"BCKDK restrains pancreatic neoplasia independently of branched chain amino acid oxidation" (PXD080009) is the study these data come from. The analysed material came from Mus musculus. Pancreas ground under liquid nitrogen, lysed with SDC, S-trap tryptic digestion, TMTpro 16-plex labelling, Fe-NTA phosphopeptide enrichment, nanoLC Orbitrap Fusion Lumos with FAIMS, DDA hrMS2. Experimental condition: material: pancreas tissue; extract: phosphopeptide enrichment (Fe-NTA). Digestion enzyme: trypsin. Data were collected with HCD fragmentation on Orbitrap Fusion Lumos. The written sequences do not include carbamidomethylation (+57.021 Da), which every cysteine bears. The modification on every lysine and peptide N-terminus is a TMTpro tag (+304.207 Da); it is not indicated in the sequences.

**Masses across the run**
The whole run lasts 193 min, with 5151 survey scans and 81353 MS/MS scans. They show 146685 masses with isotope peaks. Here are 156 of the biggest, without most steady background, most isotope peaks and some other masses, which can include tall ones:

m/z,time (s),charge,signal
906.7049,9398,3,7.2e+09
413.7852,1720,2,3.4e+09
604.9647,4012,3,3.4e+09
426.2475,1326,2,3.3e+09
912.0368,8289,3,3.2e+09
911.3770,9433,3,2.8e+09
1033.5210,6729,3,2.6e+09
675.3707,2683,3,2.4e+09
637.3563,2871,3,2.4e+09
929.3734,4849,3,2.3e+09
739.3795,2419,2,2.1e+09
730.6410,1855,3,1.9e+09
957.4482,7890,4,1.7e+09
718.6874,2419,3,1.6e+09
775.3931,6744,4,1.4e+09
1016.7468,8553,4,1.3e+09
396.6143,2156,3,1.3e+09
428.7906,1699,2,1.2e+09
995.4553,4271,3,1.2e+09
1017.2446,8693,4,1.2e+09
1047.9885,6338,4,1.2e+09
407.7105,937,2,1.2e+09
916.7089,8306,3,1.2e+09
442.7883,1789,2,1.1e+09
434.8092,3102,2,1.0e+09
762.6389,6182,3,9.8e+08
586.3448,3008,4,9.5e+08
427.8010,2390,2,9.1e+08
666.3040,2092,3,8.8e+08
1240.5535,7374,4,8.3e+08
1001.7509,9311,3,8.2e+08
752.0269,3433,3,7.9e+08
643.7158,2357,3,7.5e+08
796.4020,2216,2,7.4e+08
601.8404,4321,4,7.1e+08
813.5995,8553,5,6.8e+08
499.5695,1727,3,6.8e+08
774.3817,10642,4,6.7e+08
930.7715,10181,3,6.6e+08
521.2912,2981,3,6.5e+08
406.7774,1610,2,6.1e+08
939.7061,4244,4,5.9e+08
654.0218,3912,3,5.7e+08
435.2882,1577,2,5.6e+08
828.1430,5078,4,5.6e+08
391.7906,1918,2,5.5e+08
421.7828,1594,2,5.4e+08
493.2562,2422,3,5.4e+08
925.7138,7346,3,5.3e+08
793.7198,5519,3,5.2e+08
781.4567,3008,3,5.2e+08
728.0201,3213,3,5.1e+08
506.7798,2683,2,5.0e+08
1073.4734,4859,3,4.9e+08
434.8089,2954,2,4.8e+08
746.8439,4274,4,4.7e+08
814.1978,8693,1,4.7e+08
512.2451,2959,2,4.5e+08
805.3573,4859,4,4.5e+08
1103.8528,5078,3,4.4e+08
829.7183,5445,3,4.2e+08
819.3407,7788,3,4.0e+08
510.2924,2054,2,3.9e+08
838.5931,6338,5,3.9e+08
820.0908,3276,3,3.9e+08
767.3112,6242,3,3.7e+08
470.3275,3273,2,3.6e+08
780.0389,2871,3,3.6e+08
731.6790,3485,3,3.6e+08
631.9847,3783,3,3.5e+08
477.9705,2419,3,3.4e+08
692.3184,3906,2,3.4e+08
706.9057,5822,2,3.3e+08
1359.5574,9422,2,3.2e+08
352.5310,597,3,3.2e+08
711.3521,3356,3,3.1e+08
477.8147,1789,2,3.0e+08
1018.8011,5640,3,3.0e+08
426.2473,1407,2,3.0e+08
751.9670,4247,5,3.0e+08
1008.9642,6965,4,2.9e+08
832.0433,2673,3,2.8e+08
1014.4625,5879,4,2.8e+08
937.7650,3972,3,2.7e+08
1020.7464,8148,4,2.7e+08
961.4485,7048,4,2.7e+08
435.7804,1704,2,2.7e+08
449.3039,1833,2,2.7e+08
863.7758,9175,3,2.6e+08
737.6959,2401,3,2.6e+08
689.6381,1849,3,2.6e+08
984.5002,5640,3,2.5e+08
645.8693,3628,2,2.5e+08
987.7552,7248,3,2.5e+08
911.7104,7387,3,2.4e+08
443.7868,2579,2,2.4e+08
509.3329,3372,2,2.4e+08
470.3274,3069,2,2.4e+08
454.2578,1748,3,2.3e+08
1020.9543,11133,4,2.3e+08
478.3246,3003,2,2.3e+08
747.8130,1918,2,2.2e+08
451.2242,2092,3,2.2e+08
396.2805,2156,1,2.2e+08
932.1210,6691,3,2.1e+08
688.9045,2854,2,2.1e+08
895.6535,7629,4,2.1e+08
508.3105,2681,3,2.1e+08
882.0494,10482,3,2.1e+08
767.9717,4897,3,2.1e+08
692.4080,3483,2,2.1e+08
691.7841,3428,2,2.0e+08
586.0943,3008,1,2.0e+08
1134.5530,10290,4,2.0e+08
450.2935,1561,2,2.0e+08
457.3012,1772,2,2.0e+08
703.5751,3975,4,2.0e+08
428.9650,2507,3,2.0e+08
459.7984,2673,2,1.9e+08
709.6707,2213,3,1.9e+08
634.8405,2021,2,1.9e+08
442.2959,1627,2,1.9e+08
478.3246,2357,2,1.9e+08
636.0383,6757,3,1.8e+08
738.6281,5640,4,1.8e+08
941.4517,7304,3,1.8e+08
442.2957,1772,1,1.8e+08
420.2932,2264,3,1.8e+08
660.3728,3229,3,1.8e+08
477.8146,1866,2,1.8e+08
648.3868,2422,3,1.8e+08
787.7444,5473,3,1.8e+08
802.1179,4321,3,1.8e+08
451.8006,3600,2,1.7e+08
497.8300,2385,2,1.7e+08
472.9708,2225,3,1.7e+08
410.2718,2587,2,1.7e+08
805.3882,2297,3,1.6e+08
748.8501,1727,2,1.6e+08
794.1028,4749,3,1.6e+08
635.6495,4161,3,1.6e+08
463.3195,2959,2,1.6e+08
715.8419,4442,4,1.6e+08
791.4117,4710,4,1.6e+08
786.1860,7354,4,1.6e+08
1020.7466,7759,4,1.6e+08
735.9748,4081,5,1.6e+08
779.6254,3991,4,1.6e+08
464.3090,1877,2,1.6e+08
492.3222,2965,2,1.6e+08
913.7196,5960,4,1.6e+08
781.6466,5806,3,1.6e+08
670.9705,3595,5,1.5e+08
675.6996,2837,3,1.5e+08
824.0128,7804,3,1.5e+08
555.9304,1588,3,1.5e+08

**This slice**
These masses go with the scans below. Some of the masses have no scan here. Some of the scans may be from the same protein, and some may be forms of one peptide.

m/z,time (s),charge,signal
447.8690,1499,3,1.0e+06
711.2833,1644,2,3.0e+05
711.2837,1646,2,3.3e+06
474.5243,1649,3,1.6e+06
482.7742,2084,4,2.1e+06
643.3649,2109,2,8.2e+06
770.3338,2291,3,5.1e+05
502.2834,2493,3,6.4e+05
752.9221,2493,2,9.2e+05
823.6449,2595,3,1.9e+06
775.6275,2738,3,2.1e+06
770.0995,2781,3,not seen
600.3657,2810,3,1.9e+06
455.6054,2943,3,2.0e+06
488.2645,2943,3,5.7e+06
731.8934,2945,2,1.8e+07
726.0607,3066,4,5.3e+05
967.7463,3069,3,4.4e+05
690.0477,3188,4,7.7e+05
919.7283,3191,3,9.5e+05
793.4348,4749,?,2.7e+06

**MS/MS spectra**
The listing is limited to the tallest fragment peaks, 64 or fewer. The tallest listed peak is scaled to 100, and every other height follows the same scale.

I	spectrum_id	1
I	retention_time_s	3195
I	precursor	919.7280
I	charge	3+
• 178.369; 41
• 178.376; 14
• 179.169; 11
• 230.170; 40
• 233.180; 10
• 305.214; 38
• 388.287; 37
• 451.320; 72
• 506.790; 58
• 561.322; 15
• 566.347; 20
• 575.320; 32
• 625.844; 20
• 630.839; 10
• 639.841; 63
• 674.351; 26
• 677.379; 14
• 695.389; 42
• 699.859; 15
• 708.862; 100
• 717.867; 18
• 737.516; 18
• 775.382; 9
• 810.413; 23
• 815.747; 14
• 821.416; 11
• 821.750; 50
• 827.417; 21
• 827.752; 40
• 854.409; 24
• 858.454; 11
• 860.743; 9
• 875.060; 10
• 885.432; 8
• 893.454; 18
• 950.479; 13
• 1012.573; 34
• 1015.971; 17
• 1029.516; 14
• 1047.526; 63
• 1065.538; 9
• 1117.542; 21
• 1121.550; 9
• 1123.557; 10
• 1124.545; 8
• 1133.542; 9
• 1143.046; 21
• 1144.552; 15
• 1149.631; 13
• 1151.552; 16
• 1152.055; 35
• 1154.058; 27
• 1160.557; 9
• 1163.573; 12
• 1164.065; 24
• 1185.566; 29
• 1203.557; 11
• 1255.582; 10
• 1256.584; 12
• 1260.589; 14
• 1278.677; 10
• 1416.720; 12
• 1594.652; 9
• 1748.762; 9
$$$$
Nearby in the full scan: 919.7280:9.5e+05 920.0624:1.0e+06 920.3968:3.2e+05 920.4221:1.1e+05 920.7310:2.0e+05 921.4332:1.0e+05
Ions assigned: 451.320 is y1 +K | 566.347 is y2 +D | 695.389 is y3 +E | 810.413 is y4 +D | 737.516 is b1 +K | 1012.573 is b3 +CD | 506.790 is b3++ | 1149.631 is b4 +H | 575.320 is b4++ | 1278.677 is b5 +E | 639.841 is b5++ | 677.379 is y3-H2O | 893.454 is y5-H3PO4 | 950.479 is y6-H3PO4 | 1047.526 is y7-H3PO4 | 630.839 is b5-H2O++ | 674.351 is b6-H3PO4++ | 1594.652 is b7-H2O | 305.214 is cleaved tag
Proposed peptide: KCDHES(ph)S(ph)PGT(ph)DEDK [99%]

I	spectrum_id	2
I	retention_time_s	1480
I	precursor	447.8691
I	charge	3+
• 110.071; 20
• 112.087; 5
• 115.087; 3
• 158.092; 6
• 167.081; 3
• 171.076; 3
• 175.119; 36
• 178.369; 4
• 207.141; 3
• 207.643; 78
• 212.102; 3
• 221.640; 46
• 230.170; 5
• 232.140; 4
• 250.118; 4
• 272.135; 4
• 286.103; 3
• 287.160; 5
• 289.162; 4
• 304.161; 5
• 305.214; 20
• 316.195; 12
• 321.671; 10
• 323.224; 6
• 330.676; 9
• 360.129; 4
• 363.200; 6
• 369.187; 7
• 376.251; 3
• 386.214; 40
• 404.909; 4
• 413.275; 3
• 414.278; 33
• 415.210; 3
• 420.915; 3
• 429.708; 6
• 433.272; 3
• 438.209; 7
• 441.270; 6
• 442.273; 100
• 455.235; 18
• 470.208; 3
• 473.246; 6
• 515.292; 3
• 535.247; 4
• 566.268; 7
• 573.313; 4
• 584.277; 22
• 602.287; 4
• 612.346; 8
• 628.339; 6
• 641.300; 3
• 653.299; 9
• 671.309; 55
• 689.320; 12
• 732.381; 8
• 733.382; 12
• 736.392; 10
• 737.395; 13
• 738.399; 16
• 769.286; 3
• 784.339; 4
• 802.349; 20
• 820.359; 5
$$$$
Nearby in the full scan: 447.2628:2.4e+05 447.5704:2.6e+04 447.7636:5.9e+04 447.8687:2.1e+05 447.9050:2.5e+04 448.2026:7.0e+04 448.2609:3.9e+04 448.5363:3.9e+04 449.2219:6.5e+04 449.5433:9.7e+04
Ions assigned: 175.119 is y1 +R | 289.162 is y2 +N | 386.214 is y3 +P | 473.246 is y4 +S | 602.287 is y5 +E | 769.286 is y6 +S(ph) | 442.273 is b1 +H | 221.640 is b1++ | 573.313 is b2 +M | 287.160 is b2++ | 158.092 is y1-NH3 | 272.135 is y2-NH3 | 369.187 is y3-NH3 | 455.235 is y4-H2O | 584.277 is y5-H2O | 671.309 is y6-H3PO4 | 802.349 is y7-H3PO4 | 321.671 is b3-H3PO4++ | 429.708 is b5-H3PO4++ | 414.278 is a1 | 415.210 is prec-H3PO4+++ | 212.102 is internal-PN | 110.071 is imm. H | 112.087 is imm. R-NH3 | 305.214 is cleaved tag
Proposed peptide: HMS(ph)ESPNR [55%] / HMSES(ph)PNR [40%]
Too few site-determining ions to place the modification firmly.

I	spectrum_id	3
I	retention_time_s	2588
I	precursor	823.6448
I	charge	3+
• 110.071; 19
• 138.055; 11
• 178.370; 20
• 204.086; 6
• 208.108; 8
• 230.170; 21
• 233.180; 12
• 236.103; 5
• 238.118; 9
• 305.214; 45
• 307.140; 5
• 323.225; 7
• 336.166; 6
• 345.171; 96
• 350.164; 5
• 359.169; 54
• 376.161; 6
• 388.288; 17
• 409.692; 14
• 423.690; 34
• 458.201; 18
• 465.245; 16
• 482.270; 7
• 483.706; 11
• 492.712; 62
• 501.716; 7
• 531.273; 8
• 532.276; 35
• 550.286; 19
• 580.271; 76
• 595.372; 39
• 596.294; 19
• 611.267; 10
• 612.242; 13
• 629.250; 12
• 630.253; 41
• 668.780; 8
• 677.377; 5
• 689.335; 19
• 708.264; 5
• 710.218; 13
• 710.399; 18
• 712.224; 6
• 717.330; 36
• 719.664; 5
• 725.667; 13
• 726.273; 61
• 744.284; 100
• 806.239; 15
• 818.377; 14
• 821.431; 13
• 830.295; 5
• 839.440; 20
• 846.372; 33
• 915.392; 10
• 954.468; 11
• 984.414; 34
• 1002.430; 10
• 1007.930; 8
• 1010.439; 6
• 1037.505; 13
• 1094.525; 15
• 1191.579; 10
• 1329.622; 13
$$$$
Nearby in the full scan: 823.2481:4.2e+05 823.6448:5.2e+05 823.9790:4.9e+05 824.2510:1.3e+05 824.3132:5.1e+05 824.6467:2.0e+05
Ions assigned: 595.372 is y3 +KSG | 710.399 is y4 +D | 839.440 is y5 +E | 954.468 is y6 +D | 465.245 is b1 +C | 580.271 is b2 +D | 717.330 is b3 +H | 359.169 is b3++ | 846.372 is b4 +E | 423.690 is b4++ | 821.431 is y5-H2O | 1037.505 is y7-H3PO4 | 1094.525 is y8-H3PO4 | 1191.579 is y9-H3PO4 | 596.294 is y9-H3PO4++ | 350.164 is b3-H2O++ | 915.392 is b5-H3PO4 | 458.201 is b5-H3PO4++ | 689.335 is a3 | 818.377 is a4 | 677.377 is internal-EDK | 110.071 is imm. H | 305.214 is cleaved tag
Proposed peptide: CDHES(ph)S(ph)PGT(ph)DEDKSG [99%]

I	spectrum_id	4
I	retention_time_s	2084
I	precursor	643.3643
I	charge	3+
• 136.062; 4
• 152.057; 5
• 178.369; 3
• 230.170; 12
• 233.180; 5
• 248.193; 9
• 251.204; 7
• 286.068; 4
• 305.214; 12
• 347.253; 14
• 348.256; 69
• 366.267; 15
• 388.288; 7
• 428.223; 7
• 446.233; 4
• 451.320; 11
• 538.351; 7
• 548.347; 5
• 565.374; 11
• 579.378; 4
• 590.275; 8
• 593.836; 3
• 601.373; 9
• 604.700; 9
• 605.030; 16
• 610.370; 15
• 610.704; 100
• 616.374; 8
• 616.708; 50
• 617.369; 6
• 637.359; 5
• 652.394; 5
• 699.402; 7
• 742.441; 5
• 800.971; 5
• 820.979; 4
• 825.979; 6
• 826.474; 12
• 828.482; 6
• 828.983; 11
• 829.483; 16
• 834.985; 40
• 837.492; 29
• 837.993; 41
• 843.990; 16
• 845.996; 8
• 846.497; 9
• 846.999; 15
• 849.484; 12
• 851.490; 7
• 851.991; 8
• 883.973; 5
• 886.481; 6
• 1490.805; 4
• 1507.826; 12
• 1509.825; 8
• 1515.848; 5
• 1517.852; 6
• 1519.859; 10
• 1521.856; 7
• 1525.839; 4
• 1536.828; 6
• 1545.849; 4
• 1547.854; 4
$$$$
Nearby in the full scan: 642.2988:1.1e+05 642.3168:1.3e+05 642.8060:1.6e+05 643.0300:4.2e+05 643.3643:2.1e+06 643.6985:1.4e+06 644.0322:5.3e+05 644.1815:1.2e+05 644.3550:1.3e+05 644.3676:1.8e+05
Ions assigned: 451.320 is y1 +K | 538.351 is y2 +S | 652.394 is y3 +N | 1536.828 is y7 | 548.347 is b2 +SR | 617.369 is b3-H3PO4 | 610.704 is prec-H3PO4+++ | 637.359 is prec-H2O+++ | 305.214 is cleaved tag
Proposed peptide: SRS(ph)KENSK [90%] / S(ph)RSKENSK [5%]
Too few site-determining ions to place the modification firmly.

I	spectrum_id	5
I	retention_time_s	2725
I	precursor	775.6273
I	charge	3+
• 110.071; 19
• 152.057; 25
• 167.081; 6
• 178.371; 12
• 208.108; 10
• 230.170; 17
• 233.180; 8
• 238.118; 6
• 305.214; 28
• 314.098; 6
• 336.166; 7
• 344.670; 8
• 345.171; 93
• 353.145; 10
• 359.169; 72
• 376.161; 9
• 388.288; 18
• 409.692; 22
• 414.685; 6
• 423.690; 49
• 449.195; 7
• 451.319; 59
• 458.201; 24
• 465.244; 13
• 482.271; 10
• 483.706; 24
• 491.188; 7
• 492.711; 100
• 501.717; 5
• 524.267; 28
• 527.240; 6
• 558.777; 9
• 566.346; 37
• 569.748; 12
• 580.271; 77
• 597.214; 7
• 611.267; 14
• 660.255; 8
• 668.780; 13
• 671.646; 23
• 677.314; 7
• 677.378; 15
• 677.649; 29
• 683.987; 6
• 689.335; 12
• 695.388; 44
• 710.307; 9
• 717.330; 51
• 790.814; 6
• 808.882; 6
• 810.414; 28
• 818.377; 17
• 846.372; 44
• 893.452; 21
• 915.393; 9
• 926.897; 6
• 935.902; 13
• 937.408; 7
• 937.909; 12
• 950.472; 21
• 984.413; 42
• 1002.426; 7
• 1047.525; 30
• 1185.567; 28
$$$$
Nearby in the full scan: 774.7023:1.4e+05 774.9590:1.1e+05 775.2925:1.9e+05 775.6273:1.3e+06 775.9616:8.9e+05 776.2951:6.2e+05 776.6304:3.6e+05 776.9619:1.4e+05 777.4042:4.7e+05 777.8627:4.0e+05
Against scan 3, this peptide measures about 144.05 Da lighter. The peaks in common include that scan's b1, b2, b3, b3++, b4 and b4++. Moved by the same mass: that scan's y3 to 451.319 (y1 here), y4 to 566.346 (y2 here), y5 to 695.388 (y3 here), y6 to 810.414 (y4 here).
Ions assigned: 451.319 is y1 +K | 566.346 is y2 +D | 695.388 is y3 +E | 810.414 is y4 +D | 465.244 is b1 +C | 580.271 is b2 +D | 717.330 is b3 +H | 359.169 is b3++ | 846.372 is b4 +E | 423.690 is b4++ | 677.378 is y3-H2O | 893.452 is y5-H3PO4 | 950.472 is y6-H3PO4 | 1047.525 is y7-H3PO4 | 524.267 is y7-H3PO4++ | 414.685 is b4-H2O++ | 915.393 is b5-H3PO4 | 458.201 is b5-H3PO4++ | 689.335 is a3 | 818.377 is a4 | 110.071 is imm. H | 305.214 is cleaved tag
Proposed peptide: CDHES(ph)S(ph)PGT(ph)DEDK [99%]

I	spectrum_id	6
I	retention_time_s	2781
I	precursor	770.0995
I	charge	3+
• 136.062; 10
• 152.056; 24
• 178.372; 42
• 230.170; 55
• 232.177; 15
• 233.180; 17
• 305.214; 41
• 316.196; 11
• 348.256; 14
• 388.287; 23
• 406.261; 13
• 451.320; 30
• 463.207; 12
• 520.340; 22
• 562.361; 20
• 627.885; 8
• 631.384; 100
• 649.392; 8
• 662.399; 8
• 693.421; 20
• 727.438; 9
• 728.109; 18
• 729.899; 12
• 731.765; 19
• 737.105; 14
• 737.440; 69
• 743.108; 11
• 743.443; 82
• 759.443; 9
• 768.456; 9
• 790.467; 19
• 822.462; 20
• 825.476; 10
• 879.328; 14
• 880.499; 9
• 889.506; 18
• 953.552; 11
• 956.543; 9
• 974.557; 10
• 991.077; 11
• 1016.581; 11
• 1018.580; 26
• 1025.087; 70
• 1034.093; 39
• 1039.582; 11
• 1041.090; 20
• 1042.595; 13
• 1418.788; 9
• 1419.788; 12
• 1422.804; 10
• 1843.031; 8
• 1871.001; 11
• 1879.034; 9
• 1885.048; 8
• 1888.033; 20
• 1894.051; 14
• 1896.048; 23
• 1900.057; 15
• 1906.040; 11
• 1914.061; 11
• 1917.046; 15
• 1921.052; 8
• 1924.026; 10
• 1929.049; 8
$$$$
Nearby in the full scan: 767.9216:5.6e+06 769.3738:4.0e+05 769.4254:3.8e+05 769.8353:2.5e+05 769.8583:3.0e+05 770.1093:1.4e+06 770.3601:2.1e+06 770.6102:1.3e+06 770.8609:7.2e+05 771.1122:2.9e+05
Ions assigned: 451.320 is y1 +K | 693.421 is y3 +NQ | 822.462 is y4 +E | 627.885 is y5++ +K | 790.467 is y8++ +PVE | 406.261 is b1 +T | 562.361 is b2 +R | 631.384 is b3-H3PO4 | 316.196 is b3-H3PO4++ | 956.543 is b6-H3PO4 | 759.443 is b8-H3PO4++ | 880.499 is b10-H3PO4++ | 737.440 is prec-H3PO4+++ | 305.214 is cleaved tag
Proposed peptide: TRS(ph)PVEKENQK [99%]

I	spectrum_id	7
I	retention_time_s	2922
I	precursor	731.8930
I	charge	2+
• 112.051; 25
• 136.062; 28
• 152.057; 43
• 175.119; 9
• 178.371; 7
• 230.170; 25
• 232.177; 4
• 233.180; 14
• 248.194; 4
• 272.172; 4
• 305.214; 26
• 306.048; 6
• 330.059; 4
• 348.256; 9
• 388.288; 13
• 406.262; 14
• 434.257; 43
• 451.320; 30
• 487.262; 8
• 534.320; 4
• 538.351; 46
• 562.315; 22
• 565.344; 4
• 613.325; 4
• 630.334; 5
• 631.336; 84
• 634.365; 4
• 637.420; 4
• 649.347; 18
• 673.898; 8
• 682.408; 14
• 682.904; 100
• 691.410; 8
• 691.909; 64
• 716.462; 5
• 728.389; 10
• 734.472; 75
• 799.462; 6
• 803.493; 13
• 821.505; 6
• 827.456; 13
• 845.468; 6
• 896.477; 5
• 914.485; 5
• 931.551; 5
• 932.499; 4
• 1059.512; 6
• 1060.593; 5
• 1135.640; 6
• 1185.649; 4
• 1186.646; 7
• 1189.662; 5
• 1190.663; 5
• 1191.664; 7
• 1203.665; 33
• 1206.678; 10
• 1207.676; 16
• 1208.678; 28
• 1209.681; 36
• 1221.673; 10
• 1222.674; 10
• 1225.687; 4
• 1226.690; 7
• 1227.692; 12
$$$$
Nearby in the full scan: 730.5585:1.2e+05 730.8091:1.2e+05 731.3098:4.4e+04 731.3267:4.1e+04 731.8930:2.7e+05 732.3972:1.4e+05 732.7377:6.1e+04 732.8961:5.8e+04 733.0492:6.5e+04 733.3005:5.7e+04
Ions assigned: 451.320 is y1 +K | 538.351 is y2 +S | 637.420 is y3 +V | 734.472 is y4 +P | 434.257 is b1 +E | 562.315 is b2 +Q | 716.462 is y4-H2O | 803.493 is y5-H3PO4 | 931.551 is y6-H3PO4 | 631.336 is b3-H3PO4 | 728.389 is b4-H3PO4 | 827.456 is b5-H3PO4 | 914.485 is b6-H3PO4 | 406.262 is a1 | 534.320 is a2 | 682.904 is prec-H3PO4++ | 305.214 is cleaved tag
Proposed peptide: EQS(ph)PVSK [99%]

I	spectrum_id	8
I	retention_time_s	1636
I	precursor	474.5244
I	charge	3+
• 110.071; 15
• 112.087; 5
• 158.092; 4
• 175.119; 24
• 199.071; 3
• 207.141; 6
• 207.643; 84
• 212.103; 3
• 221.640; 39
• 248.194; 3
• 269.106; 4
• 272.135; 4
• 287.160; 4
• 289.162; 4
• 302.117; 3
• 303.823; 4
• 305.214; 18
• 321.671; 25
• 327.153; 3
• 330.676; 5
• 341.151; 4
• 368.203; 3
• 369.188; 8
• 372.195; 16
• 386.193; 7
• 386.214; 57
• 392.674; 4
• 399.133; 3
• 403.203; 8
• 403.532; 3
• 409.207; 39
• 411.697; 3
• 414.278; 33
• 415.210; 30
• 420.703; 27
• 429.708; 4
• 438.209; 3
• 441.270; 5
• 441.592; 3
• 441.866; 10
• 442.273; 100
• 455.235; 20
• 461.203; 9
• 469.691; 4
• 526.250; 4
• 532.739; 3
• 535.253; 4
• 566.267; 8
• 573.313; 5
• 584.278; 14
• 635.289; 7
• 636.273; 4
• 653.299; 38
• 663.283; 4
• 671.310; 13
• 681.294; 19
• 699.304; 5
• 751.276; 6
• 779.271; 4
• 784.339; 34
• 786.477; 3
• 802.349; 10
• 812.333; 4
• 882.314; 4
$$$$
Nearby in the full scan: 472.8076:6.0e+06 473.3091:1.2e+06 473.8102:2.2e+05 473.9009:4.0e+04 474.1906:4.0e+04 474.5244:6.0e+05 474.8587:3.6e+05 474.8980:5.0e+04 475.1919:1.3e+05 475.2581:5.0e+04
Ions assigned: 175.119 is y1 +R | 289.162 is y2 +N | 386.214 is y3 +P | 442.273 is b1 +H | 221.640 is b1++ | 573.313 is b2 +M | 287.160 is b2++ | 158.092 is y1-NH3 | 272.135 is y2-NH3 | 368.203 is y3-H2O | 369.188 is y3-NH3 | 455.235 is y4-H3PO4 | 584.278 is y5-H3PO4 | 751.276 is y6-H3PO4 | 882.314 is y7-H3PO4 | 321.671 is b3-H3PO4++ | 386.193 is b4-H3PO4++ | 469.691 is b5-H3PO4++ | 414.278 is a1 | 441.866 is prec-H3PO4+++ | 212.103 is internal-PN | 110.071 is imm. H | 112.087 is imm. R-NH3 | 305.214 is cleaved tag
Proposed peptide: HMS(ph)ES(ph)PNR [99%]

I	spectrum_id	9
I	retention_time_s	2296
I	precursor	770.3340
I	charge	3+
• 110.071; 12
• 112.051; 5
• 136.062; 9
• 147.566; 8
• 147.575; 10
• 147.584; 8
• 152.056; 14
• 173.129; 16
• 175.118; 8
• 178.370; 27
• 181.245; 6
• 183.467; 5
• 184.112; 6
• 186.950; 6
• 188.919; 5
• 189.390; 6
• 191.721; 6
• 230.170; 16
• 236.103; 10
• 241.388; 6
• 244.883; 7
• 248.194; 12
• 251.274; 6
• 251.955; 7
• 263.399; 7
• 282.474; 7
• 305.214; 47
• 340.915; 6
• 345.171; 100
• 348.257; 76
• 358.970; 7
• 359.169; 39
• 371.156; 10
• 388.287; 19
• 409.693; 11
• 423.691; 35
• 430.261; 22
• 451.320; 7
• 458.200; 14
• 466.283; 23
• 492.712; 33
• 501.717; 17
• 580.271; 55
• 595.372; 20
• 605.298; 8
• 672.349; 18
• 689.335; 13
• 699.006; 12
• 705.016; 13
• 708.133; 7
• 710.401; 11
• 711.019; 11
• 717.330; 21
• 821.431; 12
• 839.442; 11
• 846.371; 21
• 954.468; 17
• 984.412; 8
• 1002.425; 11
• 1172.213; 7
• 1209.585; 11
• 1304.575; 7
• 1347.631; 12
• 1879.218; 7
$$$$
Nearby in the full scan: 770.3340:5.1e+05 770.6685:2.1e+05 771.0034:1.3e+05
Compared with scan 3, this peptide measures about 159.93 Da lighter. The peaks in common include that scan's b3, b3++, b4, b4++, y3, y4, y5 and y6.
Ions assigned: 595.372 is y3 +KSG | 710.401 is y4 +D | 839.442 is y5 +E | 954.468 is y6 +D | 1209.585 is y9 +PGT | 605.298 is y9++ | 580.271 is b2 +CD | 717.330 is b3 +H | 359.169 is b3++ | 846.371 is b4 +E | 423.691 is b4++ | 821.431 is y5-H2O | 458.200 is b5-H3PO4++ | 1002.425 is b6-H3PO4 | 501.717 is b6-H3PO4++ | 689.335 is a3 | 371.156 is internal-PGTD | 110.071 is imm. H | 305.214 is cleaved tag
Proposed peptide: CDHES(ph)SPGTDEDKSG [85%] / CDHESS(ph)PGTDEDKSG [15%]
Too few site-determining ions to place the modification firmly.

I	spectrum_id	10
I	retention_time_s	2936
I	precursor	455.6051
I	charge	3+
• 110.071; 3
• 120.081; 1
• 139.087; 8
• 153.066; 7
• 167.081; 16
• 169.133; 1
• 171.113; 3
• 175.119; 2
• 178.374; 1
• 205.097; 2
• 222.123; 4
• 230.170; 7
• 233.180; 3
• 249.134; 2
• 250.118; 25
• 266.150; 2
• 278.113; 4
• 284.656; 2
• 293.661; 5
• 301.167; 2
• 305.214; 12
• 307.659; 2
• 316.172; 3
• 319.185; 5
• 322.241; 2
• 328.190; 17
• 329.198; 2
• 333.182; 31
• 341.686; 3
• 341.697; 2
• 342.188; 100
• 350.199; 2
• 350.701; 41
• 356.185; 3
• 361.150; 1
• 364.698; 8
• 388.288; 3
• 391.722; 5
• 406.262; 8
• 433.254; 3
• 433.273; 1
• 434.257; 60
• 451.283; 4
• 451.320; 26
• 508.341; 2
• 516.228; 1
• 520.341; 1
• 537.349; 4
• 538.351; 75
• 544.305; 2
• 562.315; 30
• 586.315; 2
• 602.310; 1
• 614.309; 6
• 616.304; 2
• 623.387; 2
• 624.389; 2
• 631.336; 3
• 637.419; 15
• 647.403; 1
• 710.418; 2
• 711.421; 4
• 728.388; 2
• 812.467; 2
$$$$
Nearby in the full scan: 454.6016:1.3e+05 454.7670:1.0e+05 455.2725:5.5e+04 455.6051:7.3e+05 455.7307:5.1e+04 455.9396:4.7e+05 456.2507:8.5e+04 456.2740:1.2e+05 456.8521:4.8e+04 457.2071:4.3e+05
Relative to scan 7, this peptide measures about 97.98 Da lighter. The peaks in common include scan 7's b1, b2, y1, y2 and y3.
Ions assigned: 451.320 is y1 +K | 538.351 is y2 +S | 637.419 is y3 +V | 434.257 is b1 +E | 562.315 is b2 +Q | 631.336 is b3 +S(-h2o) | 728.388 is b4 +P | 520.341 is y2-H2O | 544.305 is b2-H2O | 614.309 is b3-NH3 | 406.262 is a1 | 266.150 is internal-S(-h2o)PV | 305.214 is cleaved tag
Proposed peptide: EQS(-h2o)PVSK [90%]

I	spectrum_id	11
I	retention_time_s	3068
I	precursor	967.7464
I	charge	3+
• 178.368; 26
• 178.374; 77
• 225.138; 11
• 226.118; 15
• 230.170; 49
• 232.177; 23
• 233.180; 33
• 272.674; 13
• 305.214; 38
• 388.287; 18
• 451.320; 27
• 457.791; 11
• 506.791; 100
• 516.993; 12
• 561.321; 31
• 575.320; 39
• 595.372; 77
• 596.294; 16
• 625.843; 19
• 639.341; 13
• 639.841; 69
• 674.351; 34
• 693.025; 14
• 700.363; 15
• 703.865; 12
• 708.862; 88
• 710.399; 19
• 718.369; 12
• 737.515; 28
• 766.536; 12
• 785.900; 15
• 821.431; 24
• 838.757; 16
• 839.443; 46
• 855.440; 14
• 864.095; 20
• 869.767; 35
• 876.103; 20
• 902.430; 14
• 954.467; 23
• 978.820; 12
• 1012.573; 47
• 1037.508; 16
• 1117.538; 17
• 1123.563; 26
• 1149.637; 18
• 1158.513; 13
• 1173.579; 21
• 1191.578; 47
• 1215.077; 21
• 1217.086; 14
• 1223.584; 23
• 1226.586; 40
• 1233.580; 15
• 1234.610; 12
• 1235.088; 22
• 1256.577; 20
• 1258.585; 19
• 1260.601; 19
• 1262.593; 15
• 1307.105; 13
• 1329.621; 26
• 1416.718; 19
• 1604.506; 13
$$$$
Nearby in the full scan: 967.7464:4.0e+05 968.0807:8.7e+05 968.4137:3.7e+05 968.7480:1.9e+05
Compared with scan 1, the neutral mass is about 144.06 Da heavier. Shared peaks include scan 1's b1, b3, b3++, b4, b4++ and b5++. Moved by the same mass: scan 1's y1 to 595.372 (y3 here), y2 to 710.399 (y4 here), y3 to 839.443 (y5 here), y4 to 954.467 (y6 here).
Ions assigned: 595.372 is y3 +KSG | 710.399 is y4 +D | 839.443 is y5 +E | 954.467 is y6 +D | 737.515 is b1 +K | 1012.573 is b3 +CD | 506.791 is b3++ | 1149.637 is b4 +H | 575.320 is b4++ | 639.841 is b5++ +E | 821.431 is y5-H2O | 1037.508 is y7-H3PO4 | 1191.578 is y9-H3PO4 | 596.294 is y9-H3PO4++ | 674.351 is b6-H3PO4++ | 305.214 is cleaved tag
Proposed peptide: KCDHES(ph)S(ph)PGT(ph)DEDKSG [99%]

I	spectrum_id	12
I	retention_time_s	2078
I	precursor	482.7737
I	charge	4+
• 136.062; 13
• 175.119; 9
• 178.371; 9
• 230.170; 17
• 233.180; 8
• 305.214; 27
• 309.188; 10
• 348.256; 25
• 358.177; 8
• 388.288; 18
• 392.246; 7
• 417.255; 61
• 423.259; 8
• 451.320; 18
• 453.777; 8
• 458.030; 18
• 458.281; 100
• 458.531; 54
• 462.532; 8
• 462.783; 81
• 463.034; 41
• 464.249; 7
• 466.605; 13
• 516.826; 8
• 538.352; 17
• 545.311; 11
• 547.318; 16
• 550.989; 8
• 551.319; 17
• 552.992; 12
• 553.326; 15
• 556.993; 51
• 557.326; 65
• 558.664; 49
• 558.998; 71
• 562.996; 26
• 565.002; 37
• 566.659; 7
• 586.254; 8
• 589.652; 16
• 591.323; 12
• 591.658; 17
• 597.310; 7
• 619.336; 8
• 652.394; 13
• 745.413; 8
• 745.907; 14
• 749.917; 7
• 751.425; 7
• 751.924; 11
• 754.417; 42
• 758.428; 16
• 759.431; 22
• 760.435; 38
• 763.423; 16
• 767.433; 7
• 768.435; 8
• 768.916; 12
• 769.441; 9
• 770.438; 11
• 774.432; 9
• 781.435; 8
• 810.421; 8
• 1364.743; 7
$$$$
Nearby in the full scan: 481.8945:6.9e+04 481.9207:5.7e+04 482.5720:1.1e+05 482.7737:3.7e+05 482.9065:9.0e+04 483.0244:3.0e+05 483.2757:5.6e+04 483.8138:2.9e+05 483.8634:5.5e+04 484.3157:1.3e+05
The same neutral mass as scan 4, in a different charge state and at about the same time. Recurring here: scan 4's y1, y2 and y3.
Ions assigned: 451.320 is y1 +K | 538.352 is y2 +S | 652.394 is y3 +N | 781.435 is y4 +E | 768.916 is y7++ +RS(ph)K | 392.246 is b1 +S | 358.177 is b3++ +RS(ph) | 464.249 is b6+++ +KEN | 763.423 is y4-H2O | 309.188 is b3-H3PO4++ | 458.281 is prec-H3PO4++++ | 305.214 is cleaved tag | 458.531 is prec-H3PO4++++ isotope
Proposed peptide: SRS(ph)KENSK [95%]

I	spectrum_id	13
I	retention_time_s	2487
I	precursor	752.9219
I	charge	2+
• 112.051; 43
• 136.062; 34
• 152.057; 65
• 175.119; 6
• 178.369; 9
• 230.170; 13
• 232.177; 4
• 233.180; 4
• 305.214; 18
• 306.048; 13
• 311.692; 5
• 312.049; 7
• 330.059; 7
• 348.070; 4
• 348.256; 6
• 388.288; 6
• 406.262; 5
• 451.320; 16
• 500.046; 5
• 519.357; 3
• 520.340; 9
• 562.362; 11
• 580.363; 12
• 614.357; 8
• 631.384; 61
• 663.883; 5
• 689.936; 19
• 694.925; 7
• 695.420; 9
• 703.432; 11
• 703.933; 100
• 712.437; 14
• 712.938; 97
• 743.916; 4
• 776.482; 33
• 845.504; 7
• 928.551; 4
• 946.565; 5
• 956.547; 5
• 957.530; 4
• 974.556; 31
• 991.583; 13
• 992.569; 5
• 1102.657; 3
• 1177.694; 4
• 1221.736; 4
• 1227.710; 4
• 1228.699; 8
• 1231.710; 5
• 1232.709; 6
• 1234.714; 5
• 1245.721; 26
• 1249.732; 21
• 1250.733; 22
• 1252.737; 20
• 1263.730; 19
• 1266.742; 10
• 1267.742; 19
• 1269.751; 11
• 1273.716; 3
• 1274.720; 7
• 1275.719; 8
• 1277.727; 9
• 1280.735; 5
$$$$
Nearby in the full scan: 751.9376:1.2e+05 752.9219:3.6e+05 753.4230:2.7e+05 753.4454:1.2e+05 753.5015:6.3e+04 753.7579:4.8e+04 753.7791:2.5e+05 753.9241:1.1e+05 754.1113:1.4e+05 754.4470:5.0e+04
Relative to scan 6, the neutral mass is about 803.45 Da lighter. The peaks in common include that scan's b1, b2 and y1.
Ions assigned: 451.320 is y1 +K | 580.363 is y2 +E | 776.482 is y4 +PV | 406.262 is b1 +T | 562.362 is b2 +R | 845.504 is y5-H3PO4 | 631.384 is b3-H3PO4 | 956.547 is b6-H3PO4 | 703.933 is prec-H3PO4++ | 743.916 is prec-H2O++ | 305.214 is cleaved tag
Proposed peptide: TRS(ph)PVEK [98%]

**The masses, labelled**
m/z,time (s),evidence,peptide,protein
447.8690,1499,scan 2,HMS(ph)ESPNR (site uncertain),Ppig
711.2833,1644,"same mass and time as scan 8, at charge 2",HMS(ph)ES(ph)PNR,Ppig
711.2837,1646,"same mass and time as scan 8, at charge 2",HMS(ph)ES(ph)PNR,Ppig
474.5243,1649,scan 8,HMS(ph)ES(ph)PNR,Ppig
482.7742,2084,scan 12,SRS(ph)KENSK,Ppig
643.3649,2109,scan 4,SRS(ph)KENSK (site uncertain),Ppig
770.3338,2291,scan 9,CDHES(ph)SPGTDEDKSG (site uncertain),Ppig
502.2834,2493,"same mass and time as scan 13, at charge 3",TRS(ph)PVEK,Ppig
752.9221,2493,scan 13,TRS(ph)PVEK,Ppig
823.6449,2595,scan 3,CDHES(ph)S(ph)PGT(ph)DEDKSG,Ppig
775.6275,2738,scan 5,CDHES(ph)S(ph)PGT(ph)DEDK,Ppig
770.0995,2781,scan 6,TRS(ph)PVEKENQK,Ppig
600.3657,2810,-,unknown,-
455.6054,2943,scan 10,EQS(-h2o)PVSK,Ppig
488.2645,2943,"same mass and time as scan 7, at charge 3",EQS(ph)PVSK,Ppig
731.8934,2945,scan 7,EQS(ph)PVSK,Ppig
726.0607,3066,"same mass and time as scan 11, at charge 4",KCDHES(ph)S(ph)PGT(ph)DEDKSG,Ppig
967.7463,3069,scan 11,KCDHES(ph)S(ph)PGT(ph)DEDKSG,Ppig
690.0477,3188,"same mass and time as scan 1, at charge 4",KCDHES(ph)S(ph)PGT(ph)DEDK,Ppig
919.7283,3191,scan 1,KCDHES(ph)S(ph)PGT(ph)DEDK,Ppig
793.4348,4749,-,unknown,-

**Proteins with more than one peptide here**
- Scans 1, 2, 3, 4, 5, 6, 7, 8, 9, 10, 11, 12 and 13: 9 peptides of Peptidyl-prolyl cis-trans isomerase G (Ppig, A2AR02). These scans cover residues 409-416, 513-520, 683-689, 712-722 and 737-752 of its 752 residues.